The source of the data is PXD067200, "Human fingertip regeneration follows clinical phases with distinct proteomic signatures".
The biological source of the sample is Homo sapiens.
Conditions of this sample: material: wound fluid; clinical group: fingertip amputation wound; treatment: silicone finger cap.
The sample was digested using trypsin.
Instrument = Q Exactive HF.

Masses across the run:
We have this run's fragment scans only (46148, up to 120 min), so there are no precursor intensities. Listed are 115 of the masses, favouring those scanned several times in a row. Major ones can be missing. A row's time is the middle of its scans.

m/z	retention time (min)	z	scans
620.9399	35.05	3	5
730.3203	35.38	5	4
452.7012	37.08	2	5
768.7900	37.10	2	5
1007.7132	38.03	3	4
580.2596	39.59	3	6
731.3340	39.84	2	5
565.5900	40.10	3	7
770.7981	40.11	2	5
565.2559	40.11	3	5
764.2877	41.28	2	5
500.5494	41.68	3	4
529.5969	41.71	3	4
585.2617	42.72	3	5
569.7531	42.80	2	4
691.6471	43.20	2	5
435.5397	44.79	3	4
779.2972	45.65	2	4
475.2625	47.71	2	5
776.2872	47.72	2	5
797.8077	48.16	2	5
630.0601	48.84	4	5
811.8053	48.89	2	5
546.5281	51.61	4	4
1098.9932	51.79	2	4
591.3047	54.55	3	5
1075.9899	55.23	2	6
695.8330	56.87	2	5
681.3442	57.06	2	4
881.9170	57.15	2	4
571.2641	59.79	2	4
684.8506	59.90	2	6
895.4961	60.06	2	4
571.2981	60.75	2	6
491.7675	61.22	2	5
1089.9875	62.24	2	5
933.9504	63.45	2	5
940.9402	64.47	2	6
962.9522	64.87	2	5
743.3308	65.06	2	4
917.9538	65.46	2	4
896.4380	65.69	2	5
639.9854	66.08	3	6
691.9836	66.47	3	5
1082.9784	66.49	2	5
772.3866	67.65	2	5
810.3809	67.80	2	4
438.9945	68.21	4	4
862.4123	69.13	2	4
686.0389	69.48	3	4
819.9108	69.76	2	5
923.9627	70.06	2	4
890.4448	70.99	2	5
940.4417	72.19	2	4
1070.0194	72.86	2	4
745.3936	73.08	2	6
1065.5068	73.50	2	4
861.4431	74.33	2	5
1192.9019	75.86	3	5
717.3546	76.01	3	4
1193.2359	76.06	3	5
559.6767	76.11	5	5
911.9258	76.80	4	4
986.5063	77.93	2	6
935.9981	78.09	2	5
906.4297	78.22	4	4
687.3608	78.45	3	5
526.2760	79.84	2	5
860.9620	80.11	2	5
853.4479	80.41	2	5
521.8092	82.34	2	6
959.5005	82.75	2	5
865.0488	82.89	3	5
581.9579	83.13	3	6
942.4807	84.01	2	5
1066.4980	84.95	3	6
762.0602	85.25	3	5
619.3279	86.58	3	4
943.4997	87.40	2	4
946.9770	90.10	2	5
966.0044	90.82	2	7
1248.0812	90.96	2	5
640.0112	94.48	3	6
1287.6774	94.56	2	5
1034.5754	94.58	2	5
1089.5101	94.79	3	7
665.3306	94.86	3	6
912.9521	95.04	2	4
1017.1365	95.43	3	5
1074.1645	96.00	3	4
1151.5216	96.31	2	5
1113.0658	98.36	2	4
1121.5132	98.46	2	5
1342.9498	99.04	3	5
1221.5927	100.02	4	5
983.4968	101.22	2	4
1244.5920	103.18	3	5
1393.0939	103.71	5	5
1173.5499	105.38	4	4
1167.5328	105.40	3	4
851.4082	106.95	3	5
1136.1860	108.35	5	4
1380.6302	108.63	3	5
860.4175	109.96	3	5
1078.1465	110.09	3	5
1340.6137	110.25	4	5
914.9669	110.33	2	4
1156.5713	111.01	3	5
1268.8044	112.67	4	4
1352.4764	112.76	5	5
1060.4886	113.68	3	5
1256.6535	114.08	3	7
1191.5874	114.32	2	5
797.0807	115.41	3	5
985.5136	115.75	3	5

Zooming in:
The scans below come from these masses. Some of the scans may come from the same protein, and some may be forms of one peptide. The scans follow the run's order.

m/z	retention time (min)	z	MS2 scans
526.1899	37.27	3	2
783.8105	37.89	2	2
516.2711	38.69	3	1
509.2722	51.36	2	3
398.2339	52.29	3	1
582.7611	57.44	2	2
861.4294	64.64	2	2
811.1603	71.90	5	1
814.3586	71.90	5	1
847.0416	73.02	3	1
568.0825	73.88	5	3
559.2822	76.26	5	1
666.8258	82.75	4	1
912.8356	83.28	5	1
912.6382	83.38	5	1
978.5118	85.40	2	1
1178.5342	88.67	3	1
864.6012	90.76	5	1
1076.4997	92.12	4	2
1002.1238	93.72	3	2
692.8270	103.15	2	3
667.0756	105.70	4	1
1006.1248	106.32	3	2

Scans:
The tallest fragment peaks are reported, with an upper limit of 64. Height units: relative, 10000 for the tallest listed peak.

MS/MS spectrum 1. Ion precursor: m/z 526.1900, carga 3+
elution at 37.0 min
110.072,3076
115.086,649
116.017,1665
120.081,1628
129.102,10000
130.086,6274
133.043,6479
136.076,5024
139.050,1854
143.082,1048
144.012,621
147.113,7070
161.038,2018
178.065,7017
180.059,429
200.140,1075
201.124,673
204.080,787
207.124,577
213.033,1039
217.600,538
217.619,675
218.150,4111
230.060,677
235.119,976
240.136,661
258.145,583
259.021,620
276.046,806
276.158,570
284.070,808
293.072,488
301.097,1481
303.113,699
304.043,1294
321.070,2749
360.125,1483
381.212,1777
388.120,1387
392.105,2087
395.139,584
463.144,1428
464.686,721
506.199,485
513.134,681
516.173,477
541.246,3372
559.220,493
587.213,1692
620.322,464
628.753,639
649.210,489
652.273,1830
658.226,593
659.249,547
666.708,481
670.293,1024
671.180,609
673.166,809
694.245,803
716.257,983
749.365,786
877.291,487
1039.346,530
Call: C[Carbamidomethyl]C[Carbamidomethyl]AAADPHEC[Carbamidomethyl]YAK plus an aluminium ion in place of three protons (+23.958 Da), site not determined
Conf.: 90%
Ion assignments: {"129.102": "y1-H2O", "147.113": "y1", "133.043": "a1", "130.086": "y1-NH3", "136.076": "imm(Y)", "218.150": "y2", "541.246": "y4", "110.072": "imm(H)", "321.070": "b2", "392.105": "b3", "381.212": "y3", "463.144": "b4", "388.120": "internal-PHE[Cation:Al]", "200.140": "y2-H2O", "143.082": "internal-AA", "235.119": "internal-PH", "694.245": "y5", "464.686": "y7^2", "303.113": "internal-C[Carbamidomethyl]AA", "201.124": "y2-NH3", "115.086": "internal-AA-CO", "628.753": "y11^2", "395.139": "internal-C[Carbamidomethyl]YA", "207.124": "internal-PH-CO", "649.210": "b6", "293.072": "a2", "516.173": "b5-H2O"}

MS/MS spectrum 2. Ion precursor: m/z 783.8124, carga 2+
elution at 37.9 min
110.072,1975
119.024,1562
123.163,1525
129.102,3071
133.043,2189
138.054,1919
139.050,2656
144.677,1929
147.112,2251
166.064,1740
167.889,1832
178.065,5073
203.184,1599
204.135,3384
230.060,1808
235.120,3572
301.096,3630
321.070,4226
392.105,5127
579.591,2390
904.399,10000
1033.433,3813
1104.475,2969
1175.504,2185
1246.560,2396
Call: unidentified

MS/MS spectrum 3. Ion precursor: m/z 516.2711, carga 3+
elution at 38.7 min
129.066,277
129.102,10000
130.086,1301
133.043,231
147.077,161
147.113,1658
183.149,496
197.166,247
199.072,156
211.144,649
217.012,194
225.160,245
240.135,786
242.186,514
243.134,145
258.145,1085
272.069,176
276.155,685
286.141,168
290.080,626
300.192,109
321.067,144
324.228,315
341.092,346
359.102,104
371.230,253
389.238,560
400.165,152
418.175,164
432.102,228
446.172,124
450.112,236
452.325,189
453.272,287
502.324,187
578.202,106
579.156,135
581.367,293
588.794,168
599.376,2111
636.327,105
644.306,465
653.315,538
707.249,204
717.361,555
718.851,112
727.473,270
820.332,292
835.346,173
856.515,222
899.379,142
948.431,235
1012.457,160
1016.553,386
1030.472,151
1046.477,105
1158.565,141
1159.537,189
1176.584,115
Call: LKEC[Carbamidomethyl]C[Carbamidomethyl]EKPLLEK
Conf.: 99%
Ion assignments: {"129.102": "y1-H2O", "599.376": "y5", "147.113": "y1", "130.086": "y1-NH3", "258.145": "y2-H2O", "276.155": "y2", "211.144": "internal-PL", "290.080": "internal-EC[Carbamidomethyl]", "389.238": "y3", "717.361": "y11^2", "653.315": "y10^2", "242.186": "b2", "183.149": "internal-PL-CO", "644.306": "y10-H2O^2", "1016.553": "y8", "324.228": "internal-PLL", "581.367": "y5-H2O", "820.332": "b6", "453.272": "internal-PLLE", "727.473": "y6", "371.230": "b3", "225.160": "b2-NH3", "450.112": "internal-EC[Carbamidomethyl]C[Carbamidomethyl]", "948.431": "b7", "133.043": "imm(C(cam))", "432.102": "internal-EC[Carbamidomethyl]C[Carbamidomethyl]-H2O", "856.515": "y7", "1159.537": "y9-NH3", "452.325": "internal-KPLL", "502.324": "y4", "272.069": "internal-EC[Carbamidomethyl]-H2O", "588.794": "y9^2", "418.175": "internal-KEC[Carbamidomethyl]", "400.165": "internal-KEC[Carbamidomethyl]-H2O", "243.134": "internal-LE", "321.067": "internal-C[Carbamidomethyl]C[Carbamidomethyl]", "1158.565": "b9", "579.156": "internal-EC[Carbamidomethyl]C[Carbamidomethyl]E", "1176.584": "y9", "300.192": "y5^2", "636.327": "b10^2"}

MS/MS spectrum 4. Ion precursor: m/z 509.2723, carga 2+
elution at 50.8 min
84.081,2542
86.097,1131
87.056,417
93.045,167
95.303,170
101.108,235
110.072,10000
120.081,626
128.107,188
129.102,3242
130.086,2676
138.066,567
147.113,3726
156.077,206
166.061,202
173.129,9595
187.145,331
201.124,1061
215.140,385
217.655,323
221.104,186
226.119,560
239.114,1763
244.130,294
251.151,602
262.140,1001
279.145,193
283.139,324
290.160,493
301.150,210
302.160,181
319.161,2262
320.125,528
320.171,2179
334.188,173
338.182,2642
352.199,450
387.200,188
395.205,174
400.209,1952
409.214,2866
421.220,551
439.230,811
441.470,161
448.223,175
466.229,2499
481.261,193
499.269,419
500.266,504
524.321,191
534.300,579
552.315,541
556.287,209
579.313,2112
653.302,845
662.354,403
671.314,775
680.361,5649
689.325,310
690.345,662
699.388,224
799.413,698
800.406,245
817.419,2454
Call: SLHTLFGDK
Conf.: 99%
Ion assignments: {"110.072": "imm(H)", "173.129": "a2", "680.361": "y6", "147.113": "y1", "129.102": "y1-H2O", "409.214": "y7^2", "130.086": "y1-NH3", "338.182": "b3", "84.081": "imm(K-NH3)", "466.229": "y4", "817.419": "y7", "319.161": "y3", "320.171": "b3-H2O", "579.313": "y5", "400.209": "y7-H2O^2", "239.114": "internal-HT", "86.097": "imm(L/I)", "201.124": "b2", "262.140": "y2", "439.230": "b4", "799.413": "y7-H2O", "120.081": "imm(F)", "251.151": "internal-LH", "534.300": "b5-H2O", "421.220": "b4-H2O", "552.315": "b5", "320.125": "internal-FGD", "500.266": "precursor-H2O^2", "290.160": "y5^2", "352.199": "internal-LHT", "499.269": "internal-HTLF", "662.354": "y6-H2O", "215.140": "internal-TL", "187.145": "internal-TL-CO", "244.130": "y2-H2O", "101.108": "imm(K)", "699.388": "b6", "301.150": "y3-H2O", "524.321": "a5", "221.104": "internal-HT-H2O", "448.223": "y4-H2O", "334.188": "internal-LHT-H2O"}

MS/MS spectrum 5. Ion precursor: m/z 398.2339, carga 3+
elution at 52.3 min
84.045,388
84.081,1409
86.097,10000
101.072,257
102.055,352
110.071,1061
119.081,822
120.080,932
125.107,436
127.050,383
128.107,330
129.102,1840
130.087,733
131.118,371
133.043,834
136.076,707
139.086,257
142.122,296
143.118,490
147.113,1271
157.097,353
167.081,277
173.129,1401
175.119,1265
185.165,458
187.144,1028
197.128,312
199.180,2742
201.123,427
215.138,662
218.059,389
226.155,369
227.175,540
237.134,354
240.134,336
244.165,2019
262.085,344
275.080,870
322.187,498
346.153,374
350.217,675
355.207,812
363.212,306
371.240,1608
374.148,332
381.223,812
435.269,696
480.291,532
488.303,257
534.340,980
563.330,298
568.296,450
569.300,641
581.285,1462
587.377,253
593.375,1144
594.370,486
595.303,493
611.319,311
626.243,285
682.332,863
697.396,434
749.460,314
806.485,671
Call: LLC[Carbamidomethyl]GGVLVHPK
Conf.: 99%
Ion assignments: {"86.097": "imm(L/I)", "199.180": "a2", "244.165": "y2", "129.102": "y1-H2O", "84.081": "imm(K-NH3)", "147.113": "y1", "593.375": "y5", "110.071": "imm(H)", "275.080": "internal-C[Carbamidomethyl]GG", "133.043": "imm(C(cam))", "381.223": "y3", "130.087": "y1-NH3", "350.217": "internal-LVH", "806.485": "y8", "227.175": "b2", "480.291": "y4", "218.059": "internal-C[Carbamidomethyl]G", "226.155": "y2-H2O", "237.134": "internal-VH", "157.097": "internal-GV", "374.148": "internal-C[Carbamidomethyl]GGV", "749.460": "y7", "363.212": "y3-H2O"}

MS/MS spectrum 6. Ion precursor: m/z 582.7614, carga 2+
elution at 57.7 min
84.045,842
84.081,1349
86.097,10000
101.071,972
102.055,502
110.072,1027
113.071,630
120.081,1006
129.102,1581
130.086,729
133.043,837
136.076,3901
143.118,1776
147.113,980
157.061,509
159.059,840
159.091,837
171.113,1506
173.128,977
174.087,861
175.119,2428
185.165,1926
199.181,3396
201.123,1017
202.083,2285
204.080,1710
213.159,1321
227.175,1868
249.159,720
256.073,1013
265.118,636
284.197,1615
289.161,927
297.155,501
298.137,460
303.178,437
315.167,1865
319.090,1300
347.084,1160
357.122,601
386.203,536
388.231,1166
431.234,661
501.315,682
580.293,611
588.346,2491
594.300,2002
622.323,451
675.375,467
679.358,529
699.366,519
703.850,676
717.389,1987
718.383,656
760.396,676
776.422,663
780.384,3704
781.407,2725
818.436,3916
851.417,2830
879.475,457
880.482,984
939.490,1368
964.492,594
Call: [Delta:H(2)C(2)]-C[Carbamidomethyl]C[Carbamidomethyl]TESLVNR
Conf.: 90%
Ion assignments: {"86.097": "imm(L/I)", "818.436": "y7", "588.346": "y5", "175.119": "y1", "717.389": "y6", "319.090": "a2", "388.231": "y3", "347.084": "b2", "289.161": "y2", "84.045": "imm(E-H2O)", "159.059": "a1", "133.043": "imm(C(cam))", "501.315": "y4", "102.055": "imm(E)"}

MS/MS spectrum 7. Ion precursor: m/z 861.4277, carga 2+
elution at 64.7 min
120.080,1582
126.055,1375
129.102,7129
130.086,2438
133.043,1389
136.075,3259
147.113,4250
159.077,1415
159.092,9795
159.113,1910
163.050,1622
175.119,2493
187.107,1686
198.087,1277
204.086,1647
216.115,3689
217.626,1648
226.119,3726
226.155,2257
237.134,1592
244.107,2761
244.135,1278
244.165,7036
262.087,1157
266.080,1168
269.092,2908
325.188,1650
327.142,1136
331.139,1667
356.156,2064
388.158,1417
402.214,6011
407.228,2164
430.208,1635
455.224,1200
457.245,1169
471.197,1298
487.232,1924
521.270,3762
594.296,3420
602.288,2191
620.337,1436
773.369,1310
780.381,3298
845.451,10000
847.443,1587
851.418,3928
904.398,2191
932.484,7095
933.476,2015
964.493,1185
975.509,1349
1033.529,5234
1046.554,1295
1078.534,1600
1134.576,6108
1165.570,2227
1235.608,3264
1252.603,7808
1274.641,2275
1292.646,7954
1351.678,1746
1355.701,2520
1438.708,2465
Call: VSGWGTTTSPQVNYPK
Conf.: 99%
Ion assignments: {"845.451": "y7", "159.092": "imm(W)", "1292.646": "y12", "129.102": "y1-H2O", "932.484": "y8", "244.165": "y2", "1134.576": "y10", "402.214": "a4", "1033.529": "y9", "147.113": "y1", "521.270": "y4", "226.119": "b3-H2O", "216.115": "internal-GW-CO", "136.075": "imm(Y)", "244.107": "internal-GW", "130.086": "y1-NH3", "1274.641": "y12-H2O", "226.155": "y2-H2O", "602.288": "internal-PQVNY", "407.228": "y3", "487.232": "b5", "159.113": "a2", "187.107": "b2", "331.139": "internal-SGW", "325.188": "internal-PQV", "430.208": "b4", "620.337": "y5", "388.158": "internal-SGWG", "159.077": "internal-GT"}

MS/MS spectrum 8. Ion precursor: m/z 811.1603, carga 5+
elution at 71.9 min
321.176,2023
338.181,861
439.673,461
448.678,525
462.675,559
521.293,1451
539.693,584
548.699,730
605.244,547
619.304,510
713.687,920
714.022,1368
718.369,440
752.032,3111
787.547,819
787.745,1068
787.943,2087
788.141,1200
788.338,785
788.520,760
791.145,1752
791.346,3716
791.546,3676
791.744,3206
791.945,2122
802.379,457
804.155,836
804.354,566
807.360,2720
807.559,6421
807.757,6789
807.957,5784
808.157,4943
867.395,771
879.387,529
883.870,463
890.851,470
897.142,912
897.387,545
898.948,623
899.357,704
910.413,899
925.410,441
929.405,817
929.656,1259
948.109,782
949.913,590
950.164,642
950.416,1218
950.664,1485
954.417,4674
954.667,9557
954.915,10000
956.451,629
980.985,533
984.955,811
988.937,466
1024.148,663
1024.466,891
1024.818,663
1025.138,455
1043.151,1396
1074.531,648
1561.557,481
Call: unidentified

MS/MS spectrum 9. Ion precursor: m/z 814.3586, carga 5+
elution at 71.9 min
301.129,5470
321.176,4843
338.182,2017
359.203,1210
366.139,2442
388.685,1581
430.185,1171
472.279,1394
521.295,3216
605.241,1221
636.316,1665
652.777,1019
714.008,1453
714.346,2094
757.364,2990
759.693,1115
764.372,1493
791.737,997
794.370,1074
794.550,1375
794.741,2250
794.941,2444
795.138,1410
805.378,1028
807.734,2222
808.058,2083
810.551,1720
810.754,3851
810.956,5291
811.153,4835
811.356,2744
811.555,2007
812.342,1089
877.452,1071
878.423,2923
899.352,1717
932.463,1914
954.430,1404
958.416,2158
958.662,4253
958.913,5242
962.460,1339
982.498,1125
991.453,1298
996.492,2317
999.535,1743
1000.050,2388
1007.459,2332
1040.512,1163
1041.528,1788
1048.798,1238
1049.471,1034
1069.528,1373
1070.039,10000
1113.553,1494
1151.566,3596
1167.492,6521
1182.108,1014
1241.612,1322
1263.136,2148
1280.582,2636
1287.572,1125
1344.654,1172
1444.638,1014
Call: VHTEC[Carbamidomethyl]C[Carbamidomethyl]HGDLLEC[Carbamidomethyl]ADDRADLAK[Carboxymethyl]YIC[Carbamidomethyl]ENQDSISSK
Conf.: 35%
Ion assignments: {"1167.492": "y10", "810.956": "precursor-NH3^5", "321.176": "y3", "811.153": "precursor-NH3^5+i", "810.754": "precursor-H2O^5", "521.295": "y5", "878.423": "y8", "811.356": "precursor-NH3^5+2i", "1280.582": "y11", "366.139": "b9^3", "1007.459": "y9", "338.182": "b3", "811.555": "precursor-NH3^5+3i", "899.352": "b15^2", "636.316": "y6", "764.372": "y7", "1069.528": "y18-H2O^2", "991.453": "y25^3", "1048.798": "y27^3", "605.241": "b10^2", "652.777": "b11-H2O^2"}

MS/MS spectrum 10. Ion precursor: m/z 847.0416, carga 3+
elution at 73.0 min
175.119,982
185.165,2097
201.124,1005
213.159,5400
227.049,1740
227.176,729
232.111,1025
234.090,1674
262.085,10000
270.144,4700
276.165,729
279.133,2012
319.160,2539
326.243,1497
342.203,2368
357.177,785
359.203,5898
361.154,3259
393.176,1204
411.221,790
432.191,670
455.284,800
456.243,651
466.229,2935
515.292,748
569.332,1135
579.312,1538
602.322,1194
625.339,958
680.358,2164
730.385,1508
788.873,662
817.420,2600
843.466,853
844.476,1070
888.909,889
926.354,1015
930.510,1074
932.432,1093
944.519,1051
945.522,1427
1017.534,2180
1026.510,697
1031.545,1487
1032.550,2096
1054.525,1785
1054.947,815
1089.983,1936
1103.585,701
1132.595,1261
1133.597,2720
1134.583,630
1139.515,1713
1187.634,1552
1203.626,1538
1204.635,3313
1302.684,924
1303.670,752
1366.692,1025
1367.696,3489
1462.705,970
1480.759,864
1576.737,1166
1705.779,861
Against scan 4, this peptide measures about 1521.57 Da heavier. Shared peaks include scan 4's y3, y4, y5, y6 and y7.
Call: TC[Carbamidomethyl]VADESAENC[Carbamidomethyl]DK[Acetyl]SLHTLFGDK
Conf.: 90%
Ion assignments: {"262.085": "b2", "361.154": "b3", "466.229": "y4", "817.420": "y7", "319.160": "y3", "1017.534": "y9", "680.358": "y6", "1089.983": "y19^2", "1139.515": "y20^2", "234.090": "a2", "1187.634": "y10", "579.312": "y5", "1576.737": "y13", "932.432": "y16^2", "930.510": "y8", "1462.705": "y12", "888.909": "y15^2", "1705.779": "y14", "432.191": "b4", "788.873": "y13^2"}

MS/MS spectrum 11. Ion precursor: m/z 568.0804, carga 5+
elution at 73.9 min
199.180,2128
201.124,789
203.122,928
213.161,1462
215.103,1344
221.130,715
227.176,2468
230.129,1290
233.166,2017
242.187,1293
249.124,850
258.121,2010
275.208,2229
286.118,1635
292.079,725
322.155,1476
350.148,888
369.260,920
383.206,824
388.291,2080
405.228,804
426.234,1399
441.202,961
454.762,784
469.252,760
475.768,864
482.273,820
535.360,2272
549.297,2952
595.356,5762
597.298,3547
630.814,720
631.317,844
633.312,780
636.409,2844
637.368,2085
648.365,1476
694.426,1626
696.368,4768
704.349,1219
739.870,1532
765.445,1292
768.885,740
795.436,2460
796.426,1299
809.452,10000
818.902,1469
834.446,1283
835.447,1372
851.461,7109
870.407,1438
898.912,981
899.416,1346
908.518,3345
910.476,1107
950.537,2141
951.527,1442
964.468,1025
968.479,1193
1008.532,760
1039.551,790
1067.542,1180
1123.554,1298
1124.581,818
Call: unidentified

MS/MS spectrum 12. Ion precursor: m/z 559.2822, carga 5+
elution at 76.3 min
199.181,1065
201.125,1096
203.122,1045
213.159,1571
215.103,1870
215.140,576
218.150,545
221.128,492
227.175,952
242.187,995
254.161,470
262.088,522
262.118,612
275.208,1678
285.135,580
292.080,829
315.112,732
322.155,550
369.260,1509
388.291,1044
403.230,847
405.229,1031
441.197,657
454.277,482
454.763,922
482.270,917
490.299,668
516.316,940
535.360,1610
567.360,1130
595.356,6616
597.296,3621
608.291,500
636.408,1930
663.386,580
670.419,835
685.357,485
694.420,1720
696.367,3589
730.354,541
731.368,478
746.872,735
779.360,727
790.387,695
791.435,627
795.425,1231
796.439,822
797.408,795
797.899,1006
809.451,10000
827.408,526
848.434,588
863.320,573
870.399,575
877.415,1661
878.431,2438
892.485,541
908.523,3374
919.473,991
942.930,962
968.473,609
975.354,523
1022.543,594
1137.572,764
Call: LVRPEVDVMC[Carbamidomethyl]TAFHD[Methyl]NEETFLKK
Conf.: 65%
Lower-ranked matches: LVRPEVDVMC[Carbamidomethyl]TAFHDNEE[Methyl]TFLKK (prob. 5%); LVRPEVDVMC[Carbamidomethyl]TAFHDNE[Methyl]ETFLKK (prob. 5%)
Positional isomers that this scan does not fully resolve.
Ion assignments (top candidate): {"809.451": "b7", "595.356": "b5", "908.523": "b8", "636.408": "y5", "215.103": "internal-VD", "694.420": "b6", "275.208": "y2", "877.415": "y14^2", "535.360": "y4", "213.159": "b2", "369.260": "b3", "567.360": "a5", "388.291": "y3", "405.229": "b7^2", "242.187": "internal-LK", "942.930": "y15^2", "454.763": "b8^2", "482.270": "internal-VRPE", "292.080": "internal-MC[Carbamidomethyl]", "797.408": "y13^2", "1137.572": "y9", "746.872": "y12^2", "490.299": "internal-TFLK", "441.197": "internal-PEVD", "791.435": "b7-H2O", "1022.543": "b9-NH3", "285.135": "internal-FH", "254.161": "internal-RP"}

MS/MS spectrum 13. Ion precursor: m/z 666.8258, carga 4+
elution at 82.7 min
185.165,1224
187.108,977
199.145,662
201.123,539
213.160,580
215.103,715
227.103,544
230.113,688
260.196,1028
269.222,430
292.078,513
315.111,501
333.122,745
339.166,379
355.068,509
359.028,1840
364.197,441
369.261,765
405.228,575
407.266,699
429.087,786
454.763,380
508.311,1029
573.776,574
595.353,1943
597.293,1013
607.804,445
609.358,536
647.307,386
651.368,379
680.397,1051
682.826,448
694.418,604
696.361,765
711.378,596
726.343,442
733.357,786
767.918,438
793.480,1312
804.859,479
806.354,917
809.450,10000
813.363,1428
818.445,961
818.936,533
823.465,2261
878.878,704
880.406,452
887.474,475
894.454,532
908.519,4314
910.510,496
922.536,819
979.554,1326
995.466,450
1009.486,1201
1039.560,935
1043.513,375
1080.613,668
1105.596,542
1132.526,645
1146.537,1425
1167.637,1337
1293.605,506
Call: LVRPEVDVMC[Carbamidomethyl]TAFHDNEE[Methyl]TFLK
Conf.: 80%
Lower-ranked matches: LVRPEVDVMC[Carbamidomethyl]TAFHDNE[Methyl]ETFLK (prob. 10%)
Positional isomers that this scan does not fully resolve.
Ion assignments (top candidate): {"809.450": "b7", "908.519": "b8", "595.353": "b5", "813.363": "y13^2", "1146.537": "y9", "185.165": "a2", "1009.486": "y8", "508.311": "y4", "260.196": "y2", "187.108": "internal-VD-CO", "1039.560": "b9", "733.357": "y12^2", "369.261": "b3", "333.122": "internal-C[Carbamidomethyl]TA", "215.103": "internal-VD", "878.878": "y14^2", "407.266": "y3", "694.418": "b6", "213.160": "b2", "405.228": "b7^2", "573.776": "y9^2", "227.103": "internal-PE", "894.454": "y7", "292.078": "internal-MC[Carbamidomethyl]", "1293.605": "y10", "315.111": "internal-C[Carbamidomethyl]TA-H2O", "804.859": "y13-NH3^2", "682.826": "y11^2", "647.307": "y10^2", "454.763": "b8^2", "651.368": "y5"}

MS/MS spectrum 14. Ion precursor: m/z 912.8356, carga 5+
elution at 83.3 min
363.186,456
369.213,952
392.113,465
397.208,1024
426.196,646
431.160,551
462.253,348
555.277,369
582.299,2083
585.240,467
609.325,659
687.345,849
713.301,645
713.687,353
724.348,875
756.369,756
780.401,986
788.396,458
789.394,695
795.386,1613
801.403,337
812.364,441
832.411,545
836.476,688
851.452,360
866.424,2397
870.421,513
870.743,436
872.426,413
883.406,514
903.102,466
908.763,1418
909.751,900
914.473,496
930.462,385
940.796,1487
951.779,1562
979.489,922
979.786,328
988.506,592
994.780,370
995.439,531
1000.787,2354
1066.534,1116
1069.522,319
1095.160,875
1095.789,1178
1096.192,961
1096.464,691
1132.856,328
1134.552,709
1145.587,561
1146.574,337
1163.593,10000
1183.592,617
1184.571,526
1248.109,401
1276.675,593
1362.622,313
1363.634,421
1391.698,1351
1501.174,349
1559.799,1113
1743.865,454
Call: [Acetyl]-LKEC[Carbamidomethyl]C[Carbamidomethyl]EKPLLEKSHC[Carbamidomethyl]IAEVENDEM[Oxidation]PADLPSLAADFVESK
Conf.: 25%
Lower-ranked matches: LK[Acetyl]EC[Carbamidomethyl]C[Carbamidomethyl]EKPLLEKSHC[Carbamidomethyl]IAEVENDEM[Oxidation]PADLPSLAADFVESK (prob. 5%); LKEC[Carbamidomethyl]C[Carbamidomethyl]EKPLLEK[Acetyl]SHC[Carbamidomethyl]IAEVENDEM[Oxidation]PADLPSLAADFVESK (prob. 5%)
Positional isomers that this scan does not fully resolve.
Ion assignments (top candidate): {"1163.593": "y11", "866.424": "y8", "582.299": "y11^2", "795.386": "y7", "1391.698": "y13", "1066.534": "y10", "1559.799": "y15", "397.208": "internal-PADL", "780.401": "y15^2", "369.213": "internal-PSLA", "724.348": "y6", "687.345": "y13-H2O^2", "1134.552": "b18^2", "609.325": "y5", "1276.675": "y12", "1145.587": "y11-H2O", "431.160": "internal-M[Oxidation]PAD", "392.113": "internal-DEM[Oxidation]", "363.186": "y3", "870.743": "b21^3", "555.277": "internal-PSLAAD", "713.687": "b17^3", "1501.174": "b24^2", "462.253": "y4", "1146.574": "y11-NH3"}

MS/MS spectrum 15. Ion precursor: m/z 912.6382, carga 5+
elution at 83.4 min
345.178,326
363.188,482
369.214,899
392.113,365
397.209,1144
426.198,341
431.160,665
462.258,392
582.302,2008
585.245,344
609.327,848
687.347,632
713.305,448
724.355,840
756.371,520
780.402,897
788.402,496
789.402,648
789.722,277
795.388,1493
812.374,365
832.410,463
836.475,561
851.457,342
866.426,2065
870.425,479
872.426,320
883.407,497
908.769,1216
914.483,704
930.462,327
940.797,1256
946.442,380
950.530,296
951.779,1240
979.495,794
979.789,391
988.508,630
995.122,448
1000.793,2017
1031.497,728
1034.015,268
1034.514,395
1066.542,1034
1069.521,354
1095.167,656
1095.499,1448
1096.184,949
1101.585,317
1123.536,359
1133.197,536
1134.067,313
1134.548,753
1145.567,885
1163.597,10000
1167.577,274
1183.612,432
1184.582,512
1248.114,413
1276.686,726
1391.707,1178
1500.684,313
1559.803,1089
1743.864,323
Call: LKEC[Carbamidomethyl]C[Carbamidomethyl]EKPLLEK[Carbamidomethyl]SHC[Carbamidomethyl]IAEVENDEMPADLPSLAADFVESK
Conf.: 5%
Lower-ranked matches: LKEC[Carbamidomethyl]C[Carbamidomethyl]EKPLLEKSH[Carbamidomethyl]C[Carbamidomethyl]IAEVENDEMPADLPSLAADFVESK (prob. 5%); LK[Carbamidomethyl]EC[Carbamidomethyl]C[Carbamidomethyl]EKPLLEKSHC[Carbamidomethyl]IAEVENDEMPADLPSLAADFVESK (prob. 5%); LKEC[Carbamidomethyl]C[Carbamidomethyl]EK[Carbamidomethyl]PLLEKSHC[Carbamidomethyl]IAEVENDEMPADLPSLAADFVESK (prob. 5%)
Positional isomers that this scan does not fully resolve.
Ion assignments (top candidate): {"1163.597": "y11", "866.426": "y8", "1000.793": "b24^3", "582.302": "y11^2", "795.388": "y7", "1095.499": "b27^3+i", "1391.707": "y13", "397.209": "internal-PADL", "1559.803": "y15", "1066.542": "y10", "369.214": "internal-PSLA", "780.402": "y15^2", "609.327": "y5", "724.355": "y6", "1134.548": "y30^3", "1276.686": "y12", "1095.167": "b27^3", "687.347": "y13-H2O^2", "363.188": "y3", "462.258": "y4", "345.178": "y3-H2O", "1500.684": "b24^2"}

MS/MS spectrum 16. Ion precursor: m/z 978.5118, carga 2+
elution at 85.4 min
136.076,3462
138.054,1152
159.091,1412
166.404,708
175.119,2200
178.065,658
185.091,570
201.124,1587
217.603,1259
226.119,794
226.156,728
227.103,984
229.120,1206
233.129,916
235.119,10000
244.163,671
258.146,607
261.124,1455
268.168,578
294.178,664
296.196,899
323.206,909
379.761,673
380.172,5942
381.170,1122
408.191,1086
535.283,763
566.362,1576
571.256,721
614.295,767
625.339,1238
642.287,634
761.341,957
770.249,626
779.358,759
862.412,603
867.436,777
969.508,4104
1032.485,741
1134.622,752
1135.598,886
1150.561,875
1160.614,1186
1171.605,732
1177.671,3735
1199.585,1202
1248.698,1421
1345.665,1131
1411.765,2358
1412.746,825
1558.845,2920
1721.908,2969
Call: HPYFYAPELLFFAK[Carbamidomethyl]R
Conf.: 35%
Ion assignments: {"235.119": "b2", "380.172": "b3-H2O", "969.508": "precursor-H2O^2", "1177.671": "y9", "136.076": "imm(Y)", "1721.908": "y13", "1558.845": "y12", "1411.765": "y11", "175.119": "y1", "261.124": "internal-PY", "1248.698": "y10", "408.191": "internal-PYF", "227.103": "internal-PE", "761.341": "b6-H2O", "233.129": "internal-PY-CO", "779.358": "b6", "571.256": "internal-PYFY"}

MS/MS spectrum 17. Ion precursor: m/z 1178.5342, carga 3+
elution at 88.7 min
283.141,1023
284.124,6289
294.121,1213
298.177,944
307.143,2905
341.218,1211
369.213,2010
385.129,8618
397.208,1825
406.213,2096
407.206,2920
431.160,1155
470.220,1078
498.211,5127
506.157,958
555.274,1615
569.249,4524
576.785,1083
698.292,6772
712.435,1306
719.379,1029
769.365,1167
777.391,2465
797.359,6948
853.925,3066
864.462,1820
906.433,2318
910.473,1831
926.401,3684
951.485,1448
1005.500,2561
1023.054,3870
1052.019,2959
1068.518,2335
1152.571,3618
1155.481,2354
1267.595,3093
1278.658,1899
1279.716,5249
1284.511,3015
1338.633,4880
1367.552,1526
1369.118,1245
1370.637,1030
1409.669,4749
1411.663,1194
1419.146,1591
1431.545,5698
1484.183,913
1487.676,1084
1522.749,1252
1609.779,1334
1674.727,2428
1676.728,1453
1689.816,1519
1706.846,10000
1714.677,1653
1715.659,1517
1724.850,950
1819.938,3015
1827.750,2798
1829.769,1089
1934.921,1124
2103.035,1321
Call: SHC[Carbamidomethyl]IAEVENDEMPADLPSLAADFVESK[Carbamidomethyl]DVC[Carbamidomethyl]K
Conf.: 25%
Lower-ranked matches: SHC[Carbamidomethyl]IAEVENDEM[Carbamidomethyl]PADLPSLAADFVESKDVC[Carbamidomethyl]K (prob. 5%)
Positional isomers that this scan does not fully resolve.
Ion assignments (top candidate): {"385.129": "b3", "797.359": "b7", "698.292": "b6", "284.124": "internal-PAD", "498.211": "b4", "569.249": "b5", "926.401": "b8", "1284.511": "b11", "307.143": "y2", "1155.481": "b10", "406.213": "y3", "369.213": "internal-PSLA", "397.208": "internal-PADL", "555.274": "internal-PSLAAD", "1369.118": "y24^2", "769.365": "a7", "470.220": "a4", "298.177": "internal-LPS"}

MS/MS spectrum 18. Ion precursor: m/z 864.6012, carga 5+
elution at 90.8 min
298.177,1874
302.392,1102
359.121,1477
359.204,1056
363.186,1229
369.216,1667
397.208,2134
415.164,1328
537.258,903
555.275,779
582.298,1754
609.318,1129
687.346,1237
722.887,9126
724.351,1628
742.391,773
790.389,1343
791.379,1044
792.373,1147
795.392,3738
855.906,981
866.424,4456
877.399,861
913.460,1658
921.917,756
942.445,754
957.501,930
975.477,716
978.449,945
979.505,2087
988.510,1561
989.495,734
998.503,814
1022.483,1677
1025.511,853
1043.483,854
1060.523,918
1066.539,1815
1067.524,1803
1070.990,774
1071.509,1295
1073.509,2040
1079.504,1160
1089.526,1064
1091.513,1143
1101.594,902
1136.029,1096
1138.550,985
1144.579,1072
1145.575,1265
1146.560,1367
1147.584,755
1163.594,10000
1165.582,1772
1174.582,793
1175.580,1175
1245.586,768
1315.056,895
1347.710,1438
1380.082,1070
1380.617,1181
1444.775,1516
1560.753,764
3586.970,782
Call: EC[Carbamidomethyl]C[Carbamidomethyl]EK[Carboxymethyl]PLLEKSHC[Carbamidomethyl]IAEVENDEMPADLPSLAADFVESK
Conf.: 20%
Lower-ranked matches: EC[Carbamidomethyl]C[Carbamidomethyl]EKPLLEK[Carboxymethyl]SHC[Carbamidomethyl]IAEVENDEMPADLPSLAADFVESK (prob. 15%)
Positional isomers that this scan does not fully resolve.
Ion assignments (top candidate): {"1163.594": "y11", "866.424": "y8", "795.392": "y7", "397.208": "internal-PADL", "979.505": "y9", "298.177": "internal-LPS", "1066.539": "y10", "582.298": "y11^2", "724.351": "y6", "359.121": "internal-END", "1146.560": "y11-NH3", "415.164": "internal-MPAD", "1145.575": "y11-H2O", "687.346": "y13-H2O^2", "363.186": "y3", "609.318": "y5", "1136.029": "b18^2", "1315.056": "b21^2", "555.275": "internal-PSLAAD", "921.917": "b14^2"}

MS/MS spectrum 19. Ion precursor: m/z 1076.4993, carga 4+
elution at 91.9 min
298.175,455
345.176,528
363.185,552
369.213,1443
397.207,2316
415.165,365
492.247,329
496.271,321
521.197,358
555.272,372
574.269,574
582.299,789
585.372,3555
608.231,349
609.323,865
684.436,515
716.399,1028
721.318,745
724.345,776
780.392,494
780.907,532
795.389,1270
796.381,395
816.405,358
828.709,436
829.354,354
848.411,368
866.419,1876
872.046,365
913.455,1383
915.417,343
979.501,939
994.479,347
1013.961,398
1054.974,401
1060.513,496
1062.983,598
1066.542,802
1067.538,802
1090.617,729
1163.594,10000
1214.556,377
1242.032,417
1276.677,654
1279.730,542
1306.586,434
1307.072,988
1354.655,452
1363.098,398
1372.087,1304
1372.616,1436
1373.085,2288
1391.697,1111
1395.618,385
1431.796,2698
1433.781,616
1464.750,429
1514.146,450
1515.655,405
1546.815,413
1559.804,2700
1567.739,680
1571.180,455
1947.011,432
Call: EC[Carbamidomethyl]C[Carbamidomethyl]EK[Trimethyl]PLLEKSHC[Carbamidomethyl]IAEVENDEMPADLPSLAADFVESK
Conf.: 20%
Lower-ranked matches: EC[Carbamidomethyl]C[Carbamidomethyl]EKPLLEK[Trimethyl]SHC[Carbamidomethyl]IAEVENDEMPADLPSLAADFVESK (prob. 15%)
Positional isomers that this scan does not fully resolve.
Ion assignments (top candidate): {"1163.594": "y11", "1559.804": "y15", "397.207": "internal-PADL", "866.419": "y8", "369.213": "internal-PSLA", "1372.616": "b22^2", "795.389": "y7", "1391.697": "y13", "1307.072": "b21^2", "979.501": "y9", "609.323": "y5", "1066.542": "y10", "1067.538": "y10+i", "582.299": "y11^2", "724.345": "y6", "1276.677": "y12", "363.185": "y3", "345.176": "y3-H2O", "780.392": "y15^2", "298.175": "internal-LPS", "1514.146": "b25^2", "828.709": "b20^3", "1054.974": "b17-NH3^2", "1013.961": "b16^2", "555.272": "internal-PSLAAD", "848.411": "y8-H2O", "415.165": "b6-NH3^2", "915.417": "b22^3"}

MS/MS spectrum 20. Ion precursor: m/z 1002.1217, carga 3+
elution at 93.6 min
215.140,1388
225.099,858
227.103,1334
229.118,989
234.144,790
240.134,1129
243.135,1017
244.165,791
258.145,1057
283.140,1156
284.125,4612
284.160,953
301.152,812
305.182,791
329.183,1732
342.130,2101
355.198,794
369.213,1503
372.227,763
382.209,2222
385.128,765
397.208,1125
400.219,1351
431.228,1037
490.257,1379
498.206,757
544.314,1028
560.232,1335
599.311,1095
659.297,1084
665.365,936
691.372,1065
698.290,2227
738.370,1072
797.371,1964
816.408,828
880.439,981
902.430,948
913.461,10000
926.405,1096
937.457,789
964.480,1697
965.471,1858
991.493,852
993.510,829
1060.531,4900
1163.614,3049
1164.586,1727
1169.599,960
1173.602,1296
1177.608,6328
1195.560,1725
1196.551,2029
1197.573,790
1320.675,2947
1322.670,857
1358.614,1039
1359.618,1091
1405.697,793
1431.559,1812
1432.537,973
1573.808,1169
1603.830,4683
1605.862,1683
Call: SHC[Carbamidomethyl]IAEVENDEM[Oxidation]PADLPSLAADFVE[Methyl]SK
Conf.: 55%
Lower-ranked matches: SHC[Carbamidomethyl]IAEVENDEM[Oxidation]PADLPSLAAD[Methyl]FVESK (prob. 30%)
Positional isomers that this scan does not fully resolve.
Ion assignments (top candidate): {"1177.608": "y11", "284.125": "internal-PAD", "698.290": "b6", "797.371": "b7", "1431.559": "b12", "369.213": "internal-PSLA", "1573.808": "y15", "397.208": "internal-PADL", "926.405": "b8", "738.370": "y6", "880.439": "y8", "225.099": "b2", "993.510": "y9", "1405.697": "y13", "234.144": "y2", "385.128": "b3", "498.206": "b4"}

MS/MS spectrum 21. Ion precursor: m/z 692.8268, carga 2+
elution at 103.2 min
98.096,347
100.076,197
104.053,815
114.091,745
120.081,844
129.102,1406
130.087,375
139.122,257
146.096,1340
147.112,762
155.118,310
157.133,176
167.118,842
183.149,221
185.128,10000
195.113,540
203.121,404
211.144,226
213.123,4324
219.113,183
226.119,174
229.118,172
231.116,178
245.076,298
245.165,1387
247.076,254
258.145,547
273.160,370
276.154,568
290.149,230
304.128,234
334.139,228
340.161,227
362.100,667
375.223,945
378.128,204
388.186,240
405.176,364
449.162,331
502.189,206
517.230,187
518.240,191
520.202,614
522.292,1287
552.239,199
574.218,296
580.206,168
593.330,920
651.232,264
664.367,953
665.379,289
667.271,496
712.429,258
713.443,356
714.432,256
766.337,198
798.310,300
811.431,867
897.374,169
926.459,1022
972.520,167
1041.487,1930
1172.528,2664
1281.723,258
Call: [Acetyl]-AVMDDFAAFVEK
Conf.: 80%
Ion assignments: {"185.128": "a2", "213.123": "b2", "1172.528": "y10", "1041.487": "y9", "129.102": "y1-H2O", "522.292": "y4", "926.459": "y8", "664.367": "y6", "375.223": "y3", "593.330": "y5", "811.431": "y7", "120.081": "imm(F)", "104.053": "imm(M)", "147.112": "y1", "362.100": "internal-MDD", "276.154": "y2", "258.145": "y2-H2O", "195.113": "b2-H2O", "203.121": "internal-VM-CO", "130.087": "y1-NH3", "405.176": "internal-DFAA", "574.218": "b5", "247.076": "internal-MD", "290.149": "internal-FAA", "334.139": "internal-DFA", "378.128": "internal-DDF", "219.113": "internal-FA", "231.116": "internal-VM", "229.118": "internal-VE"}

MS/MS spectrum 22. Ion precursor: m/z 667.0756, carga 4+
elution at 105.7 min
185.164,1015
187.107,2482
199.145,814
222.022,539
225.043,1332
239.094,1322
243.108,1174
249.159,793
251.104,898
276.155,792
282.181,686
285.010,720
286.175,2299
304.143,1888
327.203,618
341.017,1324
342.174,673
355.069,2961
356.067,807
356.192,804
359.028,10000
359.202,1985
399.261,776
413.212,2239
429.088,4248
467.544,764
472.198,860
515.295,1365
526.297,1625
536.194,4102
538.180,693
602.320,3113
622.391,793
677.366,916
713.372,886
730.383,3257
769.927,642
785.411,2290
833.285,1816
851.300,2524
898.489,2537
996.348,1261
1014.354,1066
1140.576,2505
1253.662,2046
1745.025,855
Call: RMPC[Trioxidation]AEDYLSVVLNQLC[Carbamidomethyl]VLHEK
Conf.: 85%
Ion assignments: {"536.194": "b4", "898.489": "y7", "851.300": "b7", "1140.576": "y9", "286.175": "internal-SVV", "413.212": "y3", "1253.662": "y10", "833.285": "b7-H2O", "526.297": "y4", "996.348": "b8-H2O", "1014.354": "b8", "356.192": "internal-LNQ", "276.155": "y2", "399.261": "internal-LSVV", "769.927": "y13^2", "327.203": "internal-VLN"}

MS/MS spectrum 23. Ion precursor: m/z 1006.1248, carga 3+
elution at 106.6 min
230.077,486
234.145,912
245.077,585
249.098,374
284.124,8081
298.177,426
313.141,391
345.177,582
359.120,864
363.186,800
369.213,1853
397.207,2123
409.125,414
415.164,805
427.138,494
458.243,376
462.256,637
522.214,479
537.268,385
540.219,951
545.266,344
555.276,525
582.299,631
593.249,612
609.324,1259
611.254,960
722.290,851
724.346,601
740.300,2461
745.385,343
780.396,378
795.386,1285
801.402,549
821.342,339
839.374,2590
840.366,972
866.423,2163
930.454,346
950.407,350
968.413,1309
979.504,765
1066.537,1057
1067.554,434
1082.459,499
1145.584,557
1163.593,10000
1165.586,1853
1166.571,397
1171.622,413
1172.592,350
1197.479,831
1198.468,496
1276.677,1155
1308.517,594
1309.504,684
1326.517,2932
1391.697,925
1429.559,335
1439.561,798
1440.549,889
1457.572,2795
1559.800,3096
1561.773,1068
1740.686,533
Call: [Acetyl]-SHC[Carbamidomethyl]IAEVENDEMPADLPSLAADFVESK
Conf.: 90%
Ion assignments: {"1163.593": "y11", "284.124": "internal-PAD", "1559.800": "y15", "1326.517": "b11", "1457.572": "b12", "839.374": "b7", "740.300": "b6", "866.423": "y8", "397.207": "internal-PADL", "369.213": "internal-PSLA", "968.413": "b8", "795.386": "y7", "609.324": "y5", "1276.677": "y12", "1066.537": "y10", "611.254": "b5", "540.219": "b4", "1391.697": "y13", "234.145": "y2", "1440.549": "b12-NH3", "359.120": "internal-END", "722.290": "b6-H2O", "1197.479": "b10", "415.164": "internal-MPAD", "363.186": "y3", "1439.561": "b12-H2O", "979.504": "y9", "1309.504": "b11-NH3", "462.256": "y4", "582.299": "y11^2", "593.249": "b5-H2O", "724.346": "y6", "1308.517": "b11-H2O", "245.077": "internal-DE", "345.177": "y3-H2O", "1145.584": "y11-H2O", "1740.686": "b15", "555.276": "internal-PSLAAD", "1082.459": "b9", "427.138": "b3", "230.077": "internal-ND", "522.214": "b4-H2O", "298.177": "internal-LPS", "409.125": "b3-H2O", "780.396": "y15^2", "249.098": "b2-H2O", "950.407": "b8-H2O", "1429.559": "a12"}

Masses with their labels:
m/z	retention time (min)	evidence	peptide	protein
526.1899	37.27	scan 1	C[Carbamidomethyl]C[Carbamidomethyl]AAADPHEC[Carbamidomethyl]YAK with an aluminium ion in place of three protons (+23.958 Da) (unlocalised)	ALB
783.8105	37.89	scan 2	unknown	-
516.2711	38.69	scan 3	LKEC[Carbamidomethyl]C[Carbamidomethyl]EKPLLEK	ALB
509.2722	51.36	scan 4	SLHTLFGDK	ALB
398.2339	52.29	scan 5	LLC[Carbamidomethyl]GGVLVHPK	KLK13
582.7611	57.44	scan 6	[Delta:H(2)C(2)]-C[Carbamidomethyl]C[Carbamidomethyl]TESLVNR	ALB
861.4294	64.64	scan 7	VSGWGTTTSPQVNYPK	KLK13
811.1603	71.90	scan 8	unknown	-
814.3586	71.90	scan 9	VHTEC[Carbamidomethyl]C[Carbamidomethyl]HGDLLEC[Carbamidomethyl]ADDRADLAK[Carboxymethyl]YIC[Carbamidomethyl]ENQDSISSK (only a guess)	ALB, if the peptide is right
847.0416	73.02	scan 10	TC[Carbamidomethyl]VADESAENC[Carbamidomethyl]DK[Acetyl]SLHTLFGDK	ALB
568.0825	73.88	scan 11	unknown	-
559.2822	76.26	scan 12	LVRPEVDVMC[Carbamidomethyl]TAFHD[Methyl]NEETFLKK (uncertain)	ALB, if the peptide is right
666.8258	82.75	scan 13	LVRPEVDVMC[Carbamidomethyl]TAFHDNEE[Methyl]TFLK (site uncertain)	ALB
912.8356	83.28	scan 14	[Acetyl]-LKEC[Carbamidomethyl]C[Carbamidomethyl]EKPLLEKSHC[Carbamidomethyl]IAEVENDEM[Oxidation]PADLPSLAADFVESK (only a guess)	ALB, if the peptide is right
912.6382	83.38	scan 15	LKEC[Carbamidomethyl]C[Carbamidomethyl]EKPLLEK[Carbamidomethyl]SHC[Carbamidomethyl]IAEVENDEMPADLPSLAADFVESK (only a guess)	ALB, if the peptide is right
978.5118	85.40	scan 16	HPYFYAPELLFFAK[Carbamidomethyl]R (only a guess)	ALB, if the peptide is right
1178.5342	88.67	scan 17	SHC[Carbamidomethyl]IAEVENDEMPADLPSLAADFVESK[Carbamidomethyl]DVC[Carbamidomethyl]K (only a guess)	ALB, if the peptide is right
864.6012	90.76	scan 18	EC[Carbamidomethyl]C[Carbamidomethyl]EK[Carboxymethyl]PLLEKSHC[Carbamidomethyl]IAEVENDEMPADLPSLAADFVESK (only a guess)	ALB, if the peptide is right
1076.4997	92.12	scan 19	EC[Carbamidomethyl]C[Carbamidomethyl]EK[Trimethyl]PLLEKSHC[Carbamidomethyl]IAEVENDEMPADLPSLAADFVESK (only a guess)	ALB, if the peptide is right
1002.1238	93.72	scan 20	SHC[Carbamidomethyl]IAEVENDEM[Oxidation]PADLPSLAADFVE[Methyl]SK (site uncertain)	ALB
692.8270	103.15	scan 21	[Acetyl]-AVMDDFAAFVEK (uncertain)	ALB, if the peptide is right
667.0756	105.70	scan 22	RMPC[Trioxidation]AEDYLSVVLNQLC[Carbamidomethyl]VLHEK	ALB
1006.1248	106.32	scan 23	[Acetyl]-SHC[Carbamidomethyl]IAEVENDEMPADLPSLAADFVESK	ALB

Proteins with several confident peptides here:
- Scans 1, 3, 4, 6, 10, 13, 20, 22 and 23: 8 peptides of Albumin (ALB, P02768). These scans cover residues 76-97, 139-160, 299-337, 384-396, 469-490 and 500-508 of its 609 residues. Scans 9, 12, 14, 15, 16, 17, 18, 19 and 21 may belong here too.
- Scans 5 and 7: 2 peptides of Kallikrein-13 (KLK13, Q9UKR3). These scans cover residues 59-69 and 159-174 of its 277 residues.